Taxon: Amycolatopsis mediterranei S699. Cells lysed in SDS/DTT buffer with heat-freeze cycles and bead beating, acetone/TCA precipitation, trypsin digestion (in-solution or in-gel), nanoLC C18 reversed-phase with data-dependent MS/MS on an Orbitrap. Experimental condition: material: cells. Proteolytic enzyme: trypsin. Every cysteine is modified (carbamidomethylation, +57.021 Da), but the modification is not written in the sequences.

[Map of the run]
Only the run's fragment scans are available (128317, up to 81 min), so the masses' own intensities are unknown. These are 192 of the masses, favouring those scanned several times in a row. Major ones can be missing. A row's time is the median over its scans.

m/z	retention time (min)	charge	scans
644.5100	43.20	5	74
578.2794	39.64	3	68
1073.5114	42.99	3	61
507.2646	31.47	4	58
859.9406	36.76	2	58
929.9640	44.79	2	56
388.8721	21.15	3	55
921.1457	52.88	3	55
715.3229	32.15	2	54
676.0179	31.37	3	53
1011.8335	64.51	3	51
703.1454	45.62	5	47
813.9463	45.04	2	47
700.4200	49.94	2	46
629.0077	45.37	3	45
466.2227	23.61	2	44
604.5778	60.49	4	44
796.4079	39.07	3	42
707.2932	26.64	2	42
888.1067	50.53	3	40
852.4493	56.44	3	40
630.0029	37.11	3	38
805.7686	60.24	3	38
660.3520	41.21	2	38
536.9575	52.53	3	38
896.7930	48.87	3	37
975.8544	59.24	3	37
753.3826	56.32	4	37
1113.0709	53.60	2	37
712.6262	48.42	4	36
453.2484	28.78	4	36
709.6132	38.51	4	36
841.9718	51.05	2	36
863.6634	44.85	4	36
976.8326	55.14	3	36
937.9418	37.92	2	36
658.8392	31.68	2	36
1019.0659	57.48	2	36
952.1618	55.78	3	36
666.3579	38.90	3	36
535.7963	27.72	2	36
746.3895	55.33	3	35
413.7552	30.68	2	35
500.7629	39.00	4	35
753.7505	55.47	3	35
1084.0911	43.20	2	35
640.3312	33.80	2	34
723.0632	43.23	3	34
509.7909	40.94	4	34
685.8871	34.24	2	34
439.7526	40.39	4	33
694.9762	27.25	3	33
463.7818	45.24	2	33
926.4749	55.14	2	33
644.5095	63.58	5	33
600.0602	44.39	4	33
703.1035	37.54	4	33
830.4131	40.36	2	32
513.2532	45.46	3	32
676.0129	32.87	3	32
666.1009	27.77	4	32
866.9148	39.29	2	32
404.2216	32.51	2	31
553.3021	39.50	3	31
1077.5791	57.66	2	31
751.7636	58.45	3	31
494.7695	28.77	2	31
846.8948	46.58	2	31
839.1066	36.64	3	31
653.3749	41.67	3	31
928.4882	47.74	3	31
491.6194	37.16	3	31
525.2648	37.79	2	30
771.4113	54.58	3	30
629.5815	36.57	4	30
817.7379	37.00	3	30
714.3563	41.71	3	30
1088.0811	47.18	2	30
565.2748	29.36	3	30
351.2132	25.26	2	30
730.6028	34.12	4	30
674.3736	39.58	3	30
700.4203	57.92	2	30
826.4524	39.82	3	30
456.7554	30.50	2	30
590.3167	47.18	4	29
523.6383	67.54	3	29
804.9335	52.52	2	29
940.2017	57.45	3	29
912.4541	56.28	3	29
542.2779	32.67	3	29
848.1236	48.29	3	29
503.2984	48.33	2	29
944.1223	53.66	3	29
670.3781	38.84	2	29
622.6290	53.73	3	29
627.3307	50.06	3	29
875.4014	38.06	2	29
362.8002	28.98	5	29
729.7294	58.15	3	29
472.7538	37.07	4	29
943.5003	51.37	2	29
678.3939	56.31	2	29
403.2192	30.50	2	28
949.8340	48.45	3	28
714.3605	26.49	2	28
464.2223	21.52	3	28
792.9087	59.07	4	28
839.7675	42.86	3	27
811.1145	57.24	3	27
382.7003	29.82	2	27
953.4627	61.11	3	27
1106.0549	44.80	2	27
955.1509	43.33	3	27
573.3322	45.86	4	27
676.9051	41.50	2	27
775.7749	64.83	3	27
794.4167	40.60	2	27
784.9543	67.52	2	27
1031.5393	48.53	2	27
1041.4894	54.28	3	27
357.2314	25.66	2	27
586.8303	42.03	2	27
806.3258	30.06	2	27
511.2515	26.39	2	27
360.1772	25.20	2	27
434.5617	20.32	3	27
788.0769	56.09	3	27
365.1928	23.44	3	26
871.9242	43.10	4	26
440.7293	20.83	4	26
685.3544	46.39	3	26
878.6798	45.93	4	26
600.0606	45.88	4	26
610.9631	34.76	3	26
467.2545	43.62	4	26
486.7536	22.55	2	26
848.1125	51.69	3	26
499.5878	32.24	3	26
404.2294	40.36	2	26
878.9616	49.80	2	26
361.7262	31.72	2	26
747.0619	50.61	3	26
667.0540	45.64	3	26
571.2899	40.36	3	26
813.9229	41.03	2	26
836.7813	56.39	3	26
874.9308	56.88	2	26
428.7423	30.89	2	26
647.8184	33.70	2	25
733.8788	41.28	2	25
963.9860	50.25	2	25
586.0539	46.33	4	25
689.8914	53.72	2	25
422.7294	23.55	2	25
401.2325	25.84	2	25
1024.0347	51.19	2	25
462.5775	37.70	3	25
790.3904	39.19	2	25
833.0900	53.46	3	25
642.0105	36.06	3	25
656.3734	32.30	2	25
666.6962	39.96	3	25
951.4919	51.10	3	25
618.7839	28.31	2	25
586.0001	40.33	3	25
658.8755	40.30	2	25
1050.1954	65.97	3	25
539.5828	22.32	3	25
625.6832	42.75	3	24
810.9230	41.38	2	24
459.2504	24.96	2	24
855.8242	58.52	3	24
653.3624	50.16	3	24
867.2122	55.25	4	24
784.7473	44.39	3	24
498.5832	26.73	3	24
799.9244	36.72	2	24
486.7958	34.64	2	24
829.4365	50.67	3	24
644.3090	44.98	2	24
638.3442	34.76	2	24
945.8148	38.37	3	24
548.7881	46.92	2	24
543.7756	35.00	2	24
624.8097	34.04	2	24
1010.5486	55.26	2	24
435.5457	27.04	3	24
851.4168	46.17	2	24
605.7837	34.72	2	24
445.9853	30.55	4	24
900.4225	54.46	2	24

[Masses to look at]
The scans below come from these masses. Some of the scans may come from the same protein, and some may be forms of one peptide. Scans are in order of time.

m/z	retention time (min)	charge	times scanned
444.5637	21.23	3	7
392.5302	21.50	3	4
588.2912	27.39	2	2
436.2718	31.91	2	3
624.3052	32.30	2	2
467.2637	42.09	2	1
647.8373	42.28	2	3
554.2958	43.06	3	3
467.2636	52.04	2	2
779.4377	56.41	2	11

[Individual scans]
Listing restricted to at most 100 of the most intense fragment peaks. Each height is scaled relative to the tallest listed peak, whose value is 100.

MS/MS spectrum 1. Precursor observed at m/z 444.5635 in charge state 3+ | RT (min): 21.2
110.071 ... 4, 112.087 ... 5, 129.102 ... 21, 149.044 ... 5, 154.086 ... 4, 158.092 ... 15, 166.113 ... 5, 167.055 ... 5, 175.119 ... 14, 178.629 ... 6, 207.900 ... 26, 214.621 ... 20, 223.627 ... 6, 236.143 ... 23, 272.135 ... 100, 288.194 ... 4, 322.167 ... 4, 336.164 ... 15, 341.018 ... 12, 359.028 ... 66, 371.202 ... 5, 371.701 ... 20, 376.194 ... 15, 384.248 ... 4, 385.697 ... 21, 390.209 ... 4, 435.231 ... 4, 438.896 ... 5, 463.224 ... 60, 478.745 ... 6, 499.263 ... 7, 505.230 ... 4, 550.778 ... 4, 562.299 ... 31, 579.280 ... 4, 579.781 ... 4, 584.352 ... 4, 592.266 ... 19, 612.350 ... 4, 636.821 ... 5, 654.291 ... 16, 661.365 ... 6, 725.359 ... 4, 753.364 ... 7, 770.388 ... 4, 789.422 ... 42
Peptide call: RRDDGAVVSSGGR
Probability: 0.99
Close rivals: n/a
Protein: Phosphoribosylamine--glycine ligase (purD, A0A9R0P7T9)
Explained peaks:
  272.135 b4²⁺
  463.224 y5
  789.422 y9
  562.299 y6
  385.697 b7²⁺
  214.621 b3²⁺
  654.291 b6-NH3
  158.092 y1-NH3
  336.164 b6²⁺
  376.194 y4
  175.119 y1
  753.364 b7-NH3
  478.745 b9²⁺
  661.365 y7
  112.087 imm. R-NH3
  550.778 b11²⁺
  770.388 b7
  435.231 b8²⁺
  579.781 y12-NH3²⁺
  579.280 b12²⁺

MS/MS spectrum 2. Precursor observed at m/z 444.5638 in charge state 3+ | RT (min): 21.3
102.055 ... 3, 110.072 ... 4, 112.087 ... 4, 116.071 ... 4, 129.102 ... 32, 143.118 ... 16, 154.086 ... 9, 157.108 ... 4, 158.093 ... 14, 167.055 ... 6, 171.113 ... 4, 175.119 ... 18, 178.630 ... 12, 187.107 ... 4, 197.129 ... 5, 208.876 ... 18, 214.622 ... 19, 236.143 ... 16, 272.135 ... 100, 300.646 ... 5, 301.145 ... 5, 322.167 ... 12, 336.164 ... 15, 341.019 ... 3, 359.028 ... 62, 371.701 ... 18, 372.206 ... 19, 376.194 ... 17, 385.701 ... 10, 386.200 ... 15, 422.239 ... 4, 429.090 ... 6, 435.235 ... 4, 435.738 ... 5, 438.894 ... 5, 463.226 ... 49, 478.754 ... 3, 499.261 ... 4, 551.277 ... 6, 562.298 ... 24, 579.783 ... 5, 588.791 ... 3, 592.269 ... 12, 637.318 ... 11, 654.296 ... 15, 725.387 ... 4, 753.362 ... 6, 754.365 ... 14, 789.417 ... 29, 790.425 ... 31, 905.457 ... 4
The same precursor as scan 1 and at about the same time. The peaks in common include that scan's b7²⁺, b8²⁺, b9²⁺, y1, y4, y5, y6 and y9.
Peptide call: RRDDGAVVSSGGR
Probability: 0.99
Close rivals: n/a
Protein: Phosphoribosylamine--glycine ligase (purD, A0A9R0P7T9)
Explained peaks:
  272.135 b4²⁺
  463.226 y5
  789.417 y9
  562.298 y6
  214.622 b3²⁺
  175.119 y1
  376.194 y4
  143.118 internal AV-CO
  336.164 b6²⁺
  654.296 b6-NH3
  158.093 y1-NH3
  385.701 b7²⁺
  753.362 b7-NH3
  579.783 y12-NH3²⁺
  300.646 b5²⁺
  157.108 b2²⁺
  171.113 internal AV
  112.087 imm. R-NH3
  435.235 b8²⁺
  187.107 internal VS
  478.754 b9²⁺

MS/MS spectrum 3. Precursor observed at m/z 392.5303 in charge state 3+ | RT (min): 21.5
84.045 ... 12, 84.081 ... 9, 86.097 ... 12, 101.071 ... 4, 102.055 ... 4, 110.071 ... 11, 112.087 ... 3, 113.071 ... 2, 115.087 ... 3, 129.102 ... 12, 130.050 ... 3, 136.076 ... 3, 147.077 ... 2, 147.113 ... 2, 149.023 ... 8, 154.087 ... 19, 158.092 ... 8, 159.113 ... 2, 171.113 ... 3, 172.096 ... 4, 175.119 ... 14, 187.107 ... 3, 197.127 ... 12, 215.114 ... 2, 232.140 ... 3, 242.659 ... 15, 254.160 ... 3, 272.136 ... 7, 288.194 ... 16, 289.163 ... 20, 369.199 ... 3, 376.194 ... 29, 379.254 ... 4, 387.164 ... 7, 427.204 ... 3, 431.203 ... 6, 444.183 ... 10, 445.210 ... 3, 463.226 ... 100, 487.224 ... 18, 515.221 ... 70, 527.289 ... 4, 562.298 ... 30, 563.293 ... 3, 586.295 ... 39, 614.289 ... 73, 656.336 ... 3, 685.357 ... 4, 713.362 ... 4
Compared with scan 1, the neutral mass is about 156.10 Da lighter. The peaks in common include scan 1's y1, y4, y5 and y6. Moved by the same mass: scan 1's b7 to 614.289 (b6 here).
Peptide call: RDDGAVVSSGGR
Probability: 0.99
Close rivals: n/a
Protein: Phosphoribosylamine--glycine ligase (purD, A0A9R0P7T9)
Explained peaks:
  463.226 y5
  614.289 b6
  515.221 b5
  586.295 a6
  562.298 y6
  376.194 y4
  289.163 y3
  487.224 a5
  175.119 y1
  444.183 b4
  158.092 y1-NH3
  387.164 b3
  272.136 b2
  713.362 b7
  112.087 imm. R-NH3
  187.107 internal VS
  171.113 internal AV
  232.140 y2
  159.113 internal VS-CO
  215.114 y2-NH3

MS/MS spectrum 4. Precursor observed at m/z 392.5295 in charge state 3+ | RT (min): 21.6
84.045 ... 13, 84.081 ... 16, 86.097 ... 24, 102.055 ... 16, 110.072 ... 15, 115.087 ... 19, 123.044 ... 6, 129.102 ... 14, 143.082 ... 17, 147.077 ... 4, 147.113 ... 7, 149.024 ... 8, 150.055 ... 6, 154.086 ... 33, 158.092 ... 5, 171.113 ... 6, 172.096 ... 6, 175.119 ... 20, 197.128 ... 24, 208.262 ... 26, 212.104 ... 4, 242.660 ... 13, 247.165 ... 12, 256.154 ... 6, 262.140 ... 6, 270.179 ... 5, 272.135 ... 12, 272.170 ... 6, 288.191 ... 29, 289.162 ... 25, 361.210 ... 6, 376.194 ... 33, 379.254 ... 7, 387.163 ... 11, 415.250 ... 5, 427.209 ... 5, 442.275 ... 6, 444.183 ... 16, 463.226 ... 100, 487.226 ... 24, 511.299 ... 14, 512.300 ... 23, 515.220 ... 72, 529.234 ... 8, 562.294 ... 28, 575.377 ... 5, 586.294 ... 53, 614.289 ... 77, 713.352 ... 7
The same precursor as scan 3 and at about the same time. Shared peaks include that scan's b5, b6, b7, y1, y3, y4, y5 and y6.
Peptide call: RDDGAVVSSGGR
Probability: 0.99
Close rivals: n/a
Protein: Phosphoribosylamine--glycine ligase (purD, A0A9R0P7T9)
Explained peaks:
  463.226 y5
  614.289 b6
  515.220 b5
  586.294 a6
  376.194 y4
  562.294 y6
  289.162 y3
  487.226 a5
  175.119 y1
  444.183 b4
  272.135 b2
  387.163 b3
  713.352 b7
  171.113 internal AV
  270.179 internal AVV
  158.092 y1-NH3

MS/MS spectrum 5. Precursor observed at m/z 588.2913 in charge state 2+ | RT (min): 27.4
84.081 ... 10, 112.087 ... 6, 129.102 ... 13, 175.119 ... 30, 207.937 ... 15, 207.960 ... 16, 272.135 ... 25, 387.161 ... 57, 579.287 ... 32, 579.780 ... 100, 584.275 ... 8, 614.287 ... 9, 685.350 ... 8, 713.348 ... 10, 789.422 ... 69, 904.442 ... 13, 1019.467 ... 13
The same neutral mass as scan 3, in a different charge state, but 6 min later. The peaks in common include scan 3's b2, b3, b6, b7 and y1.
Peptide call: RDDGAVVSSGGR
Probability: 0.99
Close rivals: n/a
Protein: Phosphoribosylamine--glycine ligase (purD, A0A9R0P7T9)
Explained peaks:
  579.780 parent-NH3²⁺
  789.422 y9
  387.161 b3
  579.287 parent-H2O²⁺
  175.119 y1
  272.135 b2
  1019.467 y11
  904.442 y10
  713.348 b7
  614.287 b6
  112.087 imm. R-NH3

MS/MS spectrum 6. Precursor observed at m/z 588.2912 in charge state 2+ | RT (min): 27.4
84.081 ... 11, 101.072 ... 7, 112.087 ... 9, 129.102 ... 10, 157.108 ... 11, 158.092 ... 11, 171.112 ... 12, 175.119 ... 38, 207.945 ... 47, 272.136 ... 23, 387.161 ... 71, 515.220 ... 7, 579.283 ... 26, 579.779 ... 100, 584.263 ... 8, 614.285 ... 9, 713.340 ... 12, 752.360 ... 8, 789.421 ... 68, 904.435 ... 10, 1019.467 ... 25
Same precursor as scan 5 and at about the same time. The peaks in common include that scan's b2, b3, b6, y1, y9, y10 and y11.
Peptide call: RDDGAVVSSGGR
Probability: 0.99
Close rivals: n/a
Protein: Phosphoribosylamine--glycine ligase (purD, A0A9R0P7T9)
Explained peaks:
  579.779 parent-NH3²⁺
  387.161 b3
  789.421 y9
  175.119 y1
  579.283 parent-H2O²⁺
  1019.467 y11
  272.136 b2
  171.112 internal AV
  157.108 y1-H2O
  158.092 y1-NH3
  904.435 y10
  112.087 imm. R-NH3
  614.285 b6
  515.220 b5

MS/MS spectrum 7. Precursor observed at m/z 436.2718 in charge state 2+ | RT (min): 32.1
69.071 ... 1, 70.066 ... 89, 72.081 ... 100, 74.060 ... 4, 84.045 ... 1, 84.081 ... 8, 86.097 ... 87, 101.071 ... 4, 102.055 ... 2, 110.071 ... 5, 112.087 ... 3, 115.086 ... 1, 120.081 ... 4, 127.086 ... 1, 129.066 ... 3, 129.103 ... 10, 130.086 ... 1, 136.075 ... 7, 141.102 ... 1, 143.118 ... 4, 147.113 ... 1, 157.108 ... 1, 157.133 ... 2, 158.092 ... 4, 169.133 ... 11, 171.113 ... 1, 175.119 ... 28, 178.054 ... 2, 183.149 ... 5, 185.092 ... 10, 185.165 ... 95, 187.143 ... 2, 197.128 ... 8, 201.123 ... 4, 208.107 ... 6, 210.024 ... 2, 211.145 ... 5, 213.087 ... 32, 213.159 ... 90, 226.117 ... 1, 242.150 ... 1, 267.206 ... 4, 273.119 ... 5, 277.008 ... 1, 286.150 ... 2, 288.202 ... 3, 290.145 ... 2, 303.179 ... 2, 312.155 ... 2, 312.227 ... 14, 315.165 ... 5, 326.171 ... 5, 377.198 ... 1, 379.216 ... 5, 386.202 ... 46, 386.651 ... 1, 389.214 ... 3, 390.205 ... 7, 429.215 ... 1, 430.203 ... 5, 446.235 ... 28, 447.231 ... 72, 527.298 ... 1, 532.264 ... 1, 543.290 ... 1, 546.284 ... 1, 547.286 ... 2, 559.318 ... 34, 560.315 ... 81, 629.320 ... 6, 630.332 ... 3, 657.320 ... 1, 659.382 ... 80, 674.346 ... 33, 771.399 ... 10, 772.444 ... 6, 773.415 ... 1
Peptide call: VLVIGSGAR
Probability: 0.99
Close rivals: n/a
Protein: Phosphoribosylamine--glycine ligase (purD, A0A9R0P7T9)
Explained peaks:
  72.081 imm. V
  185.165 a2
  213.159 b2
  86.097 imm. L/I
  560.315 y6
  659.382 y7
  447.231 y5
  175.119 y1
  312.227 b3
  390.205 y4
  430.203 y5-NH3
  315.165 internal IGSG
  273.119 internal GSGA
  158.092 y1-NH3
  143.118 internal IG-CO
  101.071 internal GA-CO
  112.087 imm. R-NH3
  129.066 internal GA
  303.179 y3
  286.150 y3-NH3
  543.290 y6-NH3
  157.108 y1-H2O
  171.113 internal IG
Probable co-eluting peptide: VPDLGVDR, 2+, precursor 435.74. Ions: b2 197.128, y2 290.145, b3 312.155, y3 389.214, y4 446.235, y5 559.318, y6 674.346, y7 771.399

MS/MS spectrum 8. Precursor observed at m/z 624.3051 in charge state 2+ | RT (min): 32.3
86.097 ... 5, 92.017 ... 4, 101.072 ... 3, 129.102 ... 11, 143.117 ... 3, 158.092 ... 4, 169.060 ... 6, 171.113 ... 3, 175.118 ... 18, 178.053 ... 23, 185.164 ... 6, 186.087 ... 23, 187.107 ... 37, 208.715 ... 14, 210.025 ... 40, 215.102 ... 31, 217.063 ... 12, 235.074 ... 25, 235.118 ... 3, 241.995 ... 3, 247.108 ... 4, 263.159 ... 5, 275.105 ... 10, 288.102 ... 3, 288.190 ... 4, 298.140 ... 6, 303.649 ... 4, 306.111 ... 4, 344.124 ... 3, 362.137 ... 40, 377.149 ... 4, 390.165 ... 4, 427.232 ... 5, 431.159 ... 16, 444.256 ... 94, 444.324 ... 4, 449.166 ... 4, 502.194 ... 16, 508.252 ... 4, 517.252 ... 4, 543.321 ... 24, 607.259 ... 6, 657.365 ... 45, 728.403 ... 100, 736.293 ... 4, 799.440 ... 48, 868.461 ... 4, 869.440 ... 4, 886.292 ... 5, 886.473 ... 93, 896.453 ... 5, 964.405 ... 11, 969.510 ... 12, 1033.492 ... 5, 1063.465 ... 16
Peptide call: DVM[+15.9949]SAANVPTAR
Probability: 0.99
Close rivals: n/a
Protein: Phosphoribosylamine--glycine ligase (purD, A0A9R0P7T9)
Explained peaks:
  728.403 y7
  444.256 y4
  886.473 y9
  799.440 y8
  657.365 y6
  362.137 b3
  187.107 a2
  215.102 b2
  235.074 internal M[+15.9949]S
  543.321 y5
  186.087 internal AN
  175.118 y1
  502.194 b5-H2O
  431.159 b4-H2O
  969.510 y10-CH4SO
  217.063 internal M[+15.9949]S-H2O
  298.140 b3-CH4SO
  1033.492 y10
  427.232 y4-NH3
  449.166 b4
  517.252 y10²⁺
  306.111 internal M[+15.9949]SA
  377.149 internal M[+15.9949]SAA
  247.108 internal VM[+15.9949]
  868.461 y9-H2O
  508.252 y10-H2O²⁺
  158.092 y1-NH3
  869.440 y9-NH3
  288.102 internal M[+15.9949]SA-H2O
  344.124 b3-H2O

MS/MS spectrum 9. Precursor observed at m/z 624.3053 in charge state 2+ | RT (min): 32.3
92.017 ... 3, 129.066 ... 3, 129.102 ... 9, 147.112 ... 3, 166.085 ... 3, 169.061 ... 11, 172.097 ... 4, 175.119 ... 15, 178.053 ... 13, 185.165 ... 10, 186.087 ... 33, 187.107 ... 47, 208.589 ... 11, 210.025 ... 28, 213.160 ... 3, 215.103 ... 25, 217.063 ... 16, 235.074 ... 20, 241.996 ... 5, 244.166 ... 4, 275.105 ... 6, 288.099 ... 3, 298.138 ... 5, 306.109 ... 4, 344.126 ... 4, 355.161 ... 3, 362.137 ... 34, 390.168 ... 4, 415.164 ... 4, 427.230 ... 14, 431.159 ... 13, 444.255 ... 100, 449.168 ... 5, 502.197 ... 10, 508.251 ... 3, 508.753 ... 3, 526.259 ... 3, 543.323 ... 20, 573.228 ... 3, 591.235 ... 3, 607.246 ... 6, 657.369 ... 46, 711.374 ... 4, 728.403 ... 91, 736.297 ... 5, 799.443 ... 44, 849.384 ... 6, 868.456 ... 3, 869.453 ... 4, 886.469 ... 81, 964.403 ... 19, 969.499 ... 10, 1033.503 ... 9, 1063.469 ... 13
The same precursor as scan 8 and at about the same time. The peaks in common include scan 8's y1, y4, y5, y6, y7, y8, y9 and y10.
Peptide call: DVM[+15.9949]SAANVPTAR
Probability: 0.99
Close rivals: n/a
Protein: Phosphoribosylamine--glycine ligase (purD, A0A9R0P7T9)
Explained peaks:
  444.255 y4
  728.403 y7
  886.469 y9
  187.107 a2
  657.369 y6
  799.443 y8
  362.137 b3
  186.087 internal AN
  215.103 b2
  235.074 internal M[+15.9949]S
  543.323 y5
  217.063 internal M[+15.9949]S-H2O
  175.119 y1
  427.230 y4-NH3
  431.159 b4-H2O
  502.197 b5-H2O
  1033.503 y10
  298.138 b3-CH4SO
  449.168 b4
  344.126 b3-H2O
  306.109 internal M[+15.9949]SA
  711.374 y7-NH3
  869.453 y9-NH3
  288.099 internal M[+15.9949]SA-H2O
  868.456 y9-H2O
  591.235 b6
  508.753 y10-H2O²⁺+i
  573.228 b6-H2O
  508.251 y10-H2O²⁺

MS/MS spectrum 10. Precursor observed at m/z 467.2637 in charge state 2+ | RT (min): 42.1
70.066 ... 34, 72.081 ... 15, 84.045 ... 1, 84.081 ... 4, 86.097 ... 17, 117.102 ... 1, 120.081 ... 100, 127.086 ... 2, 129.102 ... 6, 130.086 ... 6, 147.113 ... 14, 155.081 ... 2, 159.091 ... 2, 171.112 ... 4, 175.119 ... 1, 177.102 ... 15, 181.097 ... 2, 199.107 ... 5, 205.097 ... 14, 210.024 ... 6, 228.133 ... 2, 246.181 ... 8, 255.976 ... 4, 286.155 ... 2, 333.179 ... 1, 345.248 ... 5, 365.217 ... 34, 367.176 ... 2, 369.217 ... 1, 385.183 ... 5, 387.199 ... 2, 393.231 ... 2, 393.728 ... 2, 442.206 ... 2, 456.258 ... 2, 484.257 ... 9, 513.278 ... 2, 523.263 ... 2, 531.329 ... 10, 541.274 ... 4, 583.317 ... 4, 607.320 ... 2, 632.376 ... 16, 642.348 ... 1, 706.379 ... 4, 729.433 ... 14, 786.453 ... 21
Peptide call: FGPTWVVK
Probability: 0.99
Close rivals: n/a
Protein: Phosphoribosylamine--glycine ligase (purD, A0A9R0P7T9)
Explained peaks:
  120.081 imm. F
  365.217 y6²⁺
  70.066 imm. P
  786.453 y7
  632.376 y5
  177.102 a2
  72.081 imm. V
  147.113 y1
  205.097 b2
  729.433 y6
  531.329 y4
  484.257 internal PTWV
  246.181 y2
  129.102 y1-H2O
  130.086 y1-NH3
  345.248 y3
  385.183 b4-H2O
  199.107 internal PT
  84.081 imm. K-NH3
  171.112 internal PT-CO
  393.728 y7²⁺
  155.081 internal GP
  159.091 imm. W
  127.086 internal GP-CO
  286.155 internal WV
  181.097 internal PT-H2O
  442.206 internal GPTW

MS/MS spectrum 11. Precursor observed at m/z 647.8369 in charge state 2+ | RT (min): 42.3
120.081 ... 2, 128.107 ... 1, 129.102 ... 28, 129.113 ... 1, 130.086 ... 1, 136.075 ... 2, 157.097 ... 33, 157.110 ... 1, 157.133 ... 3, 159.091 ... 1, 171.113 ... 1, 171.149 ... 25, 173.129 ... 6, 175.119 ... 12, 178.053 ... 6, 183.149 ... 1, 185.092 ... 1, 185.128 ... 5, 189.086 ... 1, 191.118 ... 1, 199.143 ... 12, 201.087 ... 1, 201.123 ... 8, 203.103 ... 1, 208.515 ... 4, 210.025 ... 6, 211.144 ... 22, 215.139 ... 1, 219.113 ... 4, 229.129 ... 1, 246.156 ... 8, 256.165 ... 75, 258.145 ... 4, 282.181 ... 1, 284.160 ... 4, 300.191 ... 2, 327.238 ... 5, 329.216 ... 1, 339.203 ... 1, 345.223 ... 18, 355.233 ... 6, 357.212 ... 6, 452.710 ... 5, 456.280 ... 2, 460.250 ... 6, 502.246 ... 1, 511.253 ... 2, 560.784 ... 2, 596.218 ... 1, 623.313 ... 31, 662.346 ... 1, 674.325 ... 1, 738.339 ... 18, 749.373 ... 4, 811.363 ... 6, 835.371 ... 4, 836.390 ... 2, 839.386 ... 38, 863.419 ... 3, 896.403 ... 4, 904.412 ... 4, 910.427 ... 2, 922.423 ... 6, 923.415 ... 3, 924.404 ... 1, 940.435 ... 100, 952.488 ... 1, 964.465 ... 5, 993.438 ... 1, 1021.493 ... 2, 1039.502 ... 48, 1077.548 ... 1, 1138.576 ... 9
Peptide call: GVVVTTDYDVAR
Probability: 0.99
Close rivals: n/a
Protein: Phosphoribosylamine--glycine ligase (purD, A0A9R0P7T9)
Explained peaks:
  940.435 y8
  256.165 b3
  1039.502 y9
  839.386 y7
  157.097 b2
  623.313 y5
  129.102 a2
  171.149 internal VV-CO
  738.339 y6
  345.223 y3
  175.119 y1
  199.143 internal VV
  1138.576 y10
  201.123 internal VT
  246.156 y2
  460.250 y4
  355.233 b4
  173.129 internal VT-CO
  922.423 y8-H2O
  327.238 a4
  923.415 y8-NH3
  300.191 internal VVT
  1021.493 y9-H2O
  136.075 imm. Y
  511.253 y9-H2O²⁺
  456.280 b5
  560.784 y10-H2O²⁺
  282.181 internal VVT-H2O
  185.092 internal TT-H2O
  203.103 internal TT
  171.113 internal VA
  129.113 imm. R
  229.129 y2-NH3
Probable co-eluting peptide: AFITNSGTDITR, 2+, precursor 648.33. Ions: b2 219.113, y6 662.346, y7 749.373, y8 863.419, y9 964.465, y10 1077.548

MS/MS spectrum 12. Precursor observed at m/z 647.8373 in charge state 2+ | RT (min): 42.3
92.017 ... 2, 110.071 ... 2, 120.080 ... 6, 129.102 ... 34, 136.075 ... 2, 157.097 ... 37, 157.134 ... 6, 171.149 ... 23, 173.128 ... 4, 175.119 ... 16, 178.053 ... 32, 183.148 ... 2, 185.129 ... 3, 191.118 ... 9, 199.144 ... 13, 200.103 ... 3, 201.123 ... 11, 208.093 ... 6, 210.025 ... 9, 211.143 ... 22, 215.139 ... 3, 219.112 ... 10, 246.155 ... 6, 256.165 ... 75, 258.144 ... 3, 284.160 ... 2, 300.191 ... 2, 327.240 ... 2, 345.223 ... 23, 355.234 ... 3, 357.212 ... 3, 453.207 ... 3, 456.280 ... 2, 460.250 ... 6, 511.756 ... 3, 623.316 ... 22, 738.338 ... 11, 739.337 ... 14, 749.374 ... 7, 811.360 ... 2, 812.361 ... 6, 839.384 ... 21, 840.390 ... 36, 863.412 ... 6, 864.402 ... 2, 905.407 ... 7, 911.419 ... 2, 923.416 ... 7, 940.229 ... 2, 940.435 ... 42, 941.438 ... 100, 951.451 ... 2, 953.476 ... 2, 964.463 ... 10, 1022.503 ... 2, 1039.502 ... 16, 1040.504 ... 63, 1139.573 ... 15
Same precursor as scan 11 and at about the same time. Shared peaks include scan 11's y2, y3, y4, y5, y6, y7, y8 and y9.
Peptide call: GVVVTTDYDVAR
Probability: 0.99
Close rivals: n/a
Protein: Phosphoribosylamine--glycine ligase (purD, A0A9R0P7T9)
Explained peaks:
  256.165 b3
  940.435 y8
  157.097 b2
  129.102 a2
  171.149 internal VV-CO
  345.223 y3
  623.316 y5
  839.384 y7
  1039.502 y9
  175.119 y1
  199.144 internal VV
  738.338 y6
  201.123 internal VT
  923.416 y8-NH3
  246.155 y2
  460.250 y4
  173.128 internal VT-CO
  355.234 b4
  300.191 internal VVT
  136.075 imm. Y
  456.280 b5
  327.240 a4

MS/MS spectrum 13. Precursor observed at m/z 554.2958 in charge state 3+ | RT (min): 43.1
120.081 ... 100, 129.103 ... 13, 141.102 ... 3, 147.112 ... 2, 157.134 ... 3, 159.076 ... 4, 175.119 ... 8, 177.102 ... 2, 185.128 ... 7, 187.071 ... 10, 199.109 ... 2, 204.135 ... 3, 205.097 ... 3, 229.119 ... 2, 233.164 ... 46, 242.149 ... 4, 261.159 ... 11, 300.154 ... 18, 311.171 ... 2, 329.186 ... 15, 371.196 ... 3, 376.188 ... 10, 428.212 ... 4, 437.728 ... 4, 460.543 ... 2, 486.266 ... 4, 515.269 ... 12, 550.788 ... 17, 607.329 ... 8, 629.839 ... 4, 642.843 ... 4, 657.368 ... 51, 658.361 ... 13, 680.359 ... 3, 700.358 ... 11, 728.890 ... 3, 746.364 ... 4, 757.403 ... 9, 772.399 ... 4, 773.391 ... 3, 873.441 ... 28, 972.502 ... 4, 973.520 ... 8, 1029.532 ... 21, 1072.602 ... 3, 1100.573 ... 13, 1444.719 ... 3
Relative to scan 10, this peptide measures about 727.35 Da heavier. Shared peaks include scan 10's b2 and y1. Moved by the same mass, divided by the ion's charge: scan 10's y2 to 973.520 (y10 here), y3 to 1072.602 (y11 here), y6²⁺ to 728.890 (y14²⁺ here), y7²⁺ to 757.403 (y15²⁺ here).
Peptide call: FGPTWVVKDDGLAAGK
Probability: 0.99
Close rivals: n/a
Protein: Phosphoribosylamine--glycine ligase (purD, A0A9R0P7T9)
Explained peaks:
  120.081 imm. F
  329.186 y4-NH3
  129.103 y1-H2O
  757.403 y15²⁺
  973.520 y10
  242.149 internal GLA
  746.364 y8
  486.266 internal TWVV
  629.839 y12²⁺
  437.728 y9²⁺
  1072.602 y11
  205.097 b2
  728.890 y14²⁺
  680.359 y13²⁺
  204.135 y2
  177.102 a2
  147.112 y1
Probable co-eluting peptide: FLDALAGVTDPEQKR, 3+, precursor 553.96. Ions: y1 175.119, b2 261.159, b3 376.188, y5 657.368, y7 873.441, y8 972.502, y9 1029.532

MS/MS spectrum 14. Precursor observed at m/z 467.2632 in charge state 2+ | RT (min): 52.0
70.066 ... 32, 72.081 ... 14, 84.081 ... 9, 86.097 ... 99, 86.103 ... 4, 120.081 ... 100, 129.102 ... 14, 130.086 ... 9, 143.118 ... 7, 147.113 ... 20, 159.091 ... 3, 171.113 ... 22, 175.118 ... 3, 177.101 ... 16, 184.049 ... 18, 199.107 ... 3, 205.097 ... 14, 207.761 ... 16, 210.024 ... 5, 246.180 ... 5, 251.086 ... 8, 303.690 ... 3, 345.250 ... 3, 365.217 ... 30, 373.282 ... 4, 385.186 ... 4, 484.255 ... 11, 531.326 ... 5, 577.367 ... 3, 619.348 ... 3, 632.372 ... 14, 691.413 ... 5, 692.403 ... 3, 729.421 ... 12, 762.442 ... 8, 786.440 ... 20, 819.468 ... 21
The same precursor as scan 10, but 10 min later. The peaks in common include scan 10's y1, y2, y3, y4, y5, y6, y6²⁺ and y7.
Peptide call: FGPTWVVK
Probability: 0.99
Close rivals: n/a
Protein: Phosphoribosylamine--glycine ligase (purD, A0A9R0P7T9)
Explained peaks:
  120.081 imm. F
  70.066 imm. P
  365.217 y6²⁺
  171.113 internal PT-CO
  786.440 y7
  147.113 y1
  177.101 a2
  632.372 y5
  129.102 y1-H2O
  72.081 imm. V
  205.097 b2
  729.421 y6
  484.255 internal PTWV
  84.081 imm. K-NH3
  130.086 y1-NH3
  531.326 y4
  246.180 y2
  385.186 b4-H2O
  199.107 internal PT
  345.250 y3
  159.091 imm. W

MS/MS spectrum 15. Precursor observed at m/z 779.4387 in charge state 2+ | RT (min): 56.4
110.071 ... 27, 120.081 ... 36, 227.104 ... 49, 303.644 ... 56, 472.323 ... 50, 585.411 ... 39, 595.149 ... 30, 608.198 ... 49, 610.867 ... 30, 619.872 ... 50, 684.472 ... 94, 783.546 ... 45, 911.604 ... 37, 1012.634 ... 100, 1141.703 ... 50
Peptide call: FGDPETQVVLALLR
Probability: 0.99
Close rivals: n/a
Protein: Phosphoribosylamine--glycine ligase (purD, A0A9R0P7T9)
Explained peaks:
  1012.634 y9
  684.472 y6
  1141.703 y10
  619.872 y11²⁺
  472.323 y4
  227.104 internal PE
  783.546 y7
  585.411 y5
  911.604 y8
  120.081 imm. F
  610.867 y11-H2O²⁺

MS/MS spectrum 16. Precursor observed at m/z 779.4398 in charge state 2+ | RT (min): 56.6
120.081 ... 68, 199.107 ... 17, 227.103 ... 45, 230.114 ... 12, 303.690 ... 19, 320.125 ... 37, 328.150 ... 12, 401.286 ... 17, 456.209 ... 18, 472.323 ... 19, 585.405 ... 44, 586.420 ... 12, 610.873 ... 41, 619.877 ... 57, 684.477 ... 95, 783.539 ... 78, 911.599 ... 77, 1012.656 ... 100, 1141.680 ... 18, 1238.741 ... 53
Same precursor as scan 15 and at about the same time. Recurring here: scan 15's y4, y5, y6, y7, y8, y9, y10 and y11²⁺.
Peptide call: FGDPETQVVLALLR
Probability: 0.99
Close rivals: n/a
Protein: Phosphoribosylamine--glycine ligase (purD, A0A9R0P7T9)
Explained peaks:
  1012.656 y9
  684.477 y6
  783.539 y7
  911.599 y8
  120.081 imm. F
  619.877 y11²⁺
  1238.741 y11
  227.103 internal PE
  585.405 y5
  610.873 y11-H2O²⁺
  320.125 b3
  472.323 y4
  456.209 internal PETQ
  1141.680 y10
  199.107 internal PE-CO
  401.286 y3
  328.150 internal PET
  230.114 internal TQ

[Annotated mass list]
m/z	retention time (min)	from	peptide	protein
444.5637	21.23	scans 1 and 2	RRDDGAVVSSGGR	purD
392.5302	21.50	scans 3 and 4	RDDGAVVSSGGR	purD
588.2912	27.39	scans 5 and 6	RDDGAVVSSGGR	purD
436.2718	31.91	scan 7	VLVIGSGAR	purD
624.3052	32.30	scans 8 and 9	DVM[+15.9949]SAANVPTAR	purD
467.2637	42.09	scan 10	FGPTWVVK	purD
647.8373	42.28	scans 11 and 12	GVVVTTDYDVAR	purD
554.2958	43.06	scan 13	FGPTWVVKDDGLAAGK	purD
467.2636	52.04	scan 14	FGPTWVVK	purD
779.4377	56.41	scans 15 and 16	FGDPETQVVLALLR	purD

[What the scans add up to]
- Scans 1, 2, 3, 4, 5, 6, 7, 8, 9, 10, 11, 12, 13, 14, 15 and 16: 8 peptides of Phosphoribosylamine--glycine ligase (purD, A0A9R0P7T9). These scans cover residues 3-11, 108-119, 136-163, 282-295 and 358-370 of its 424 residues.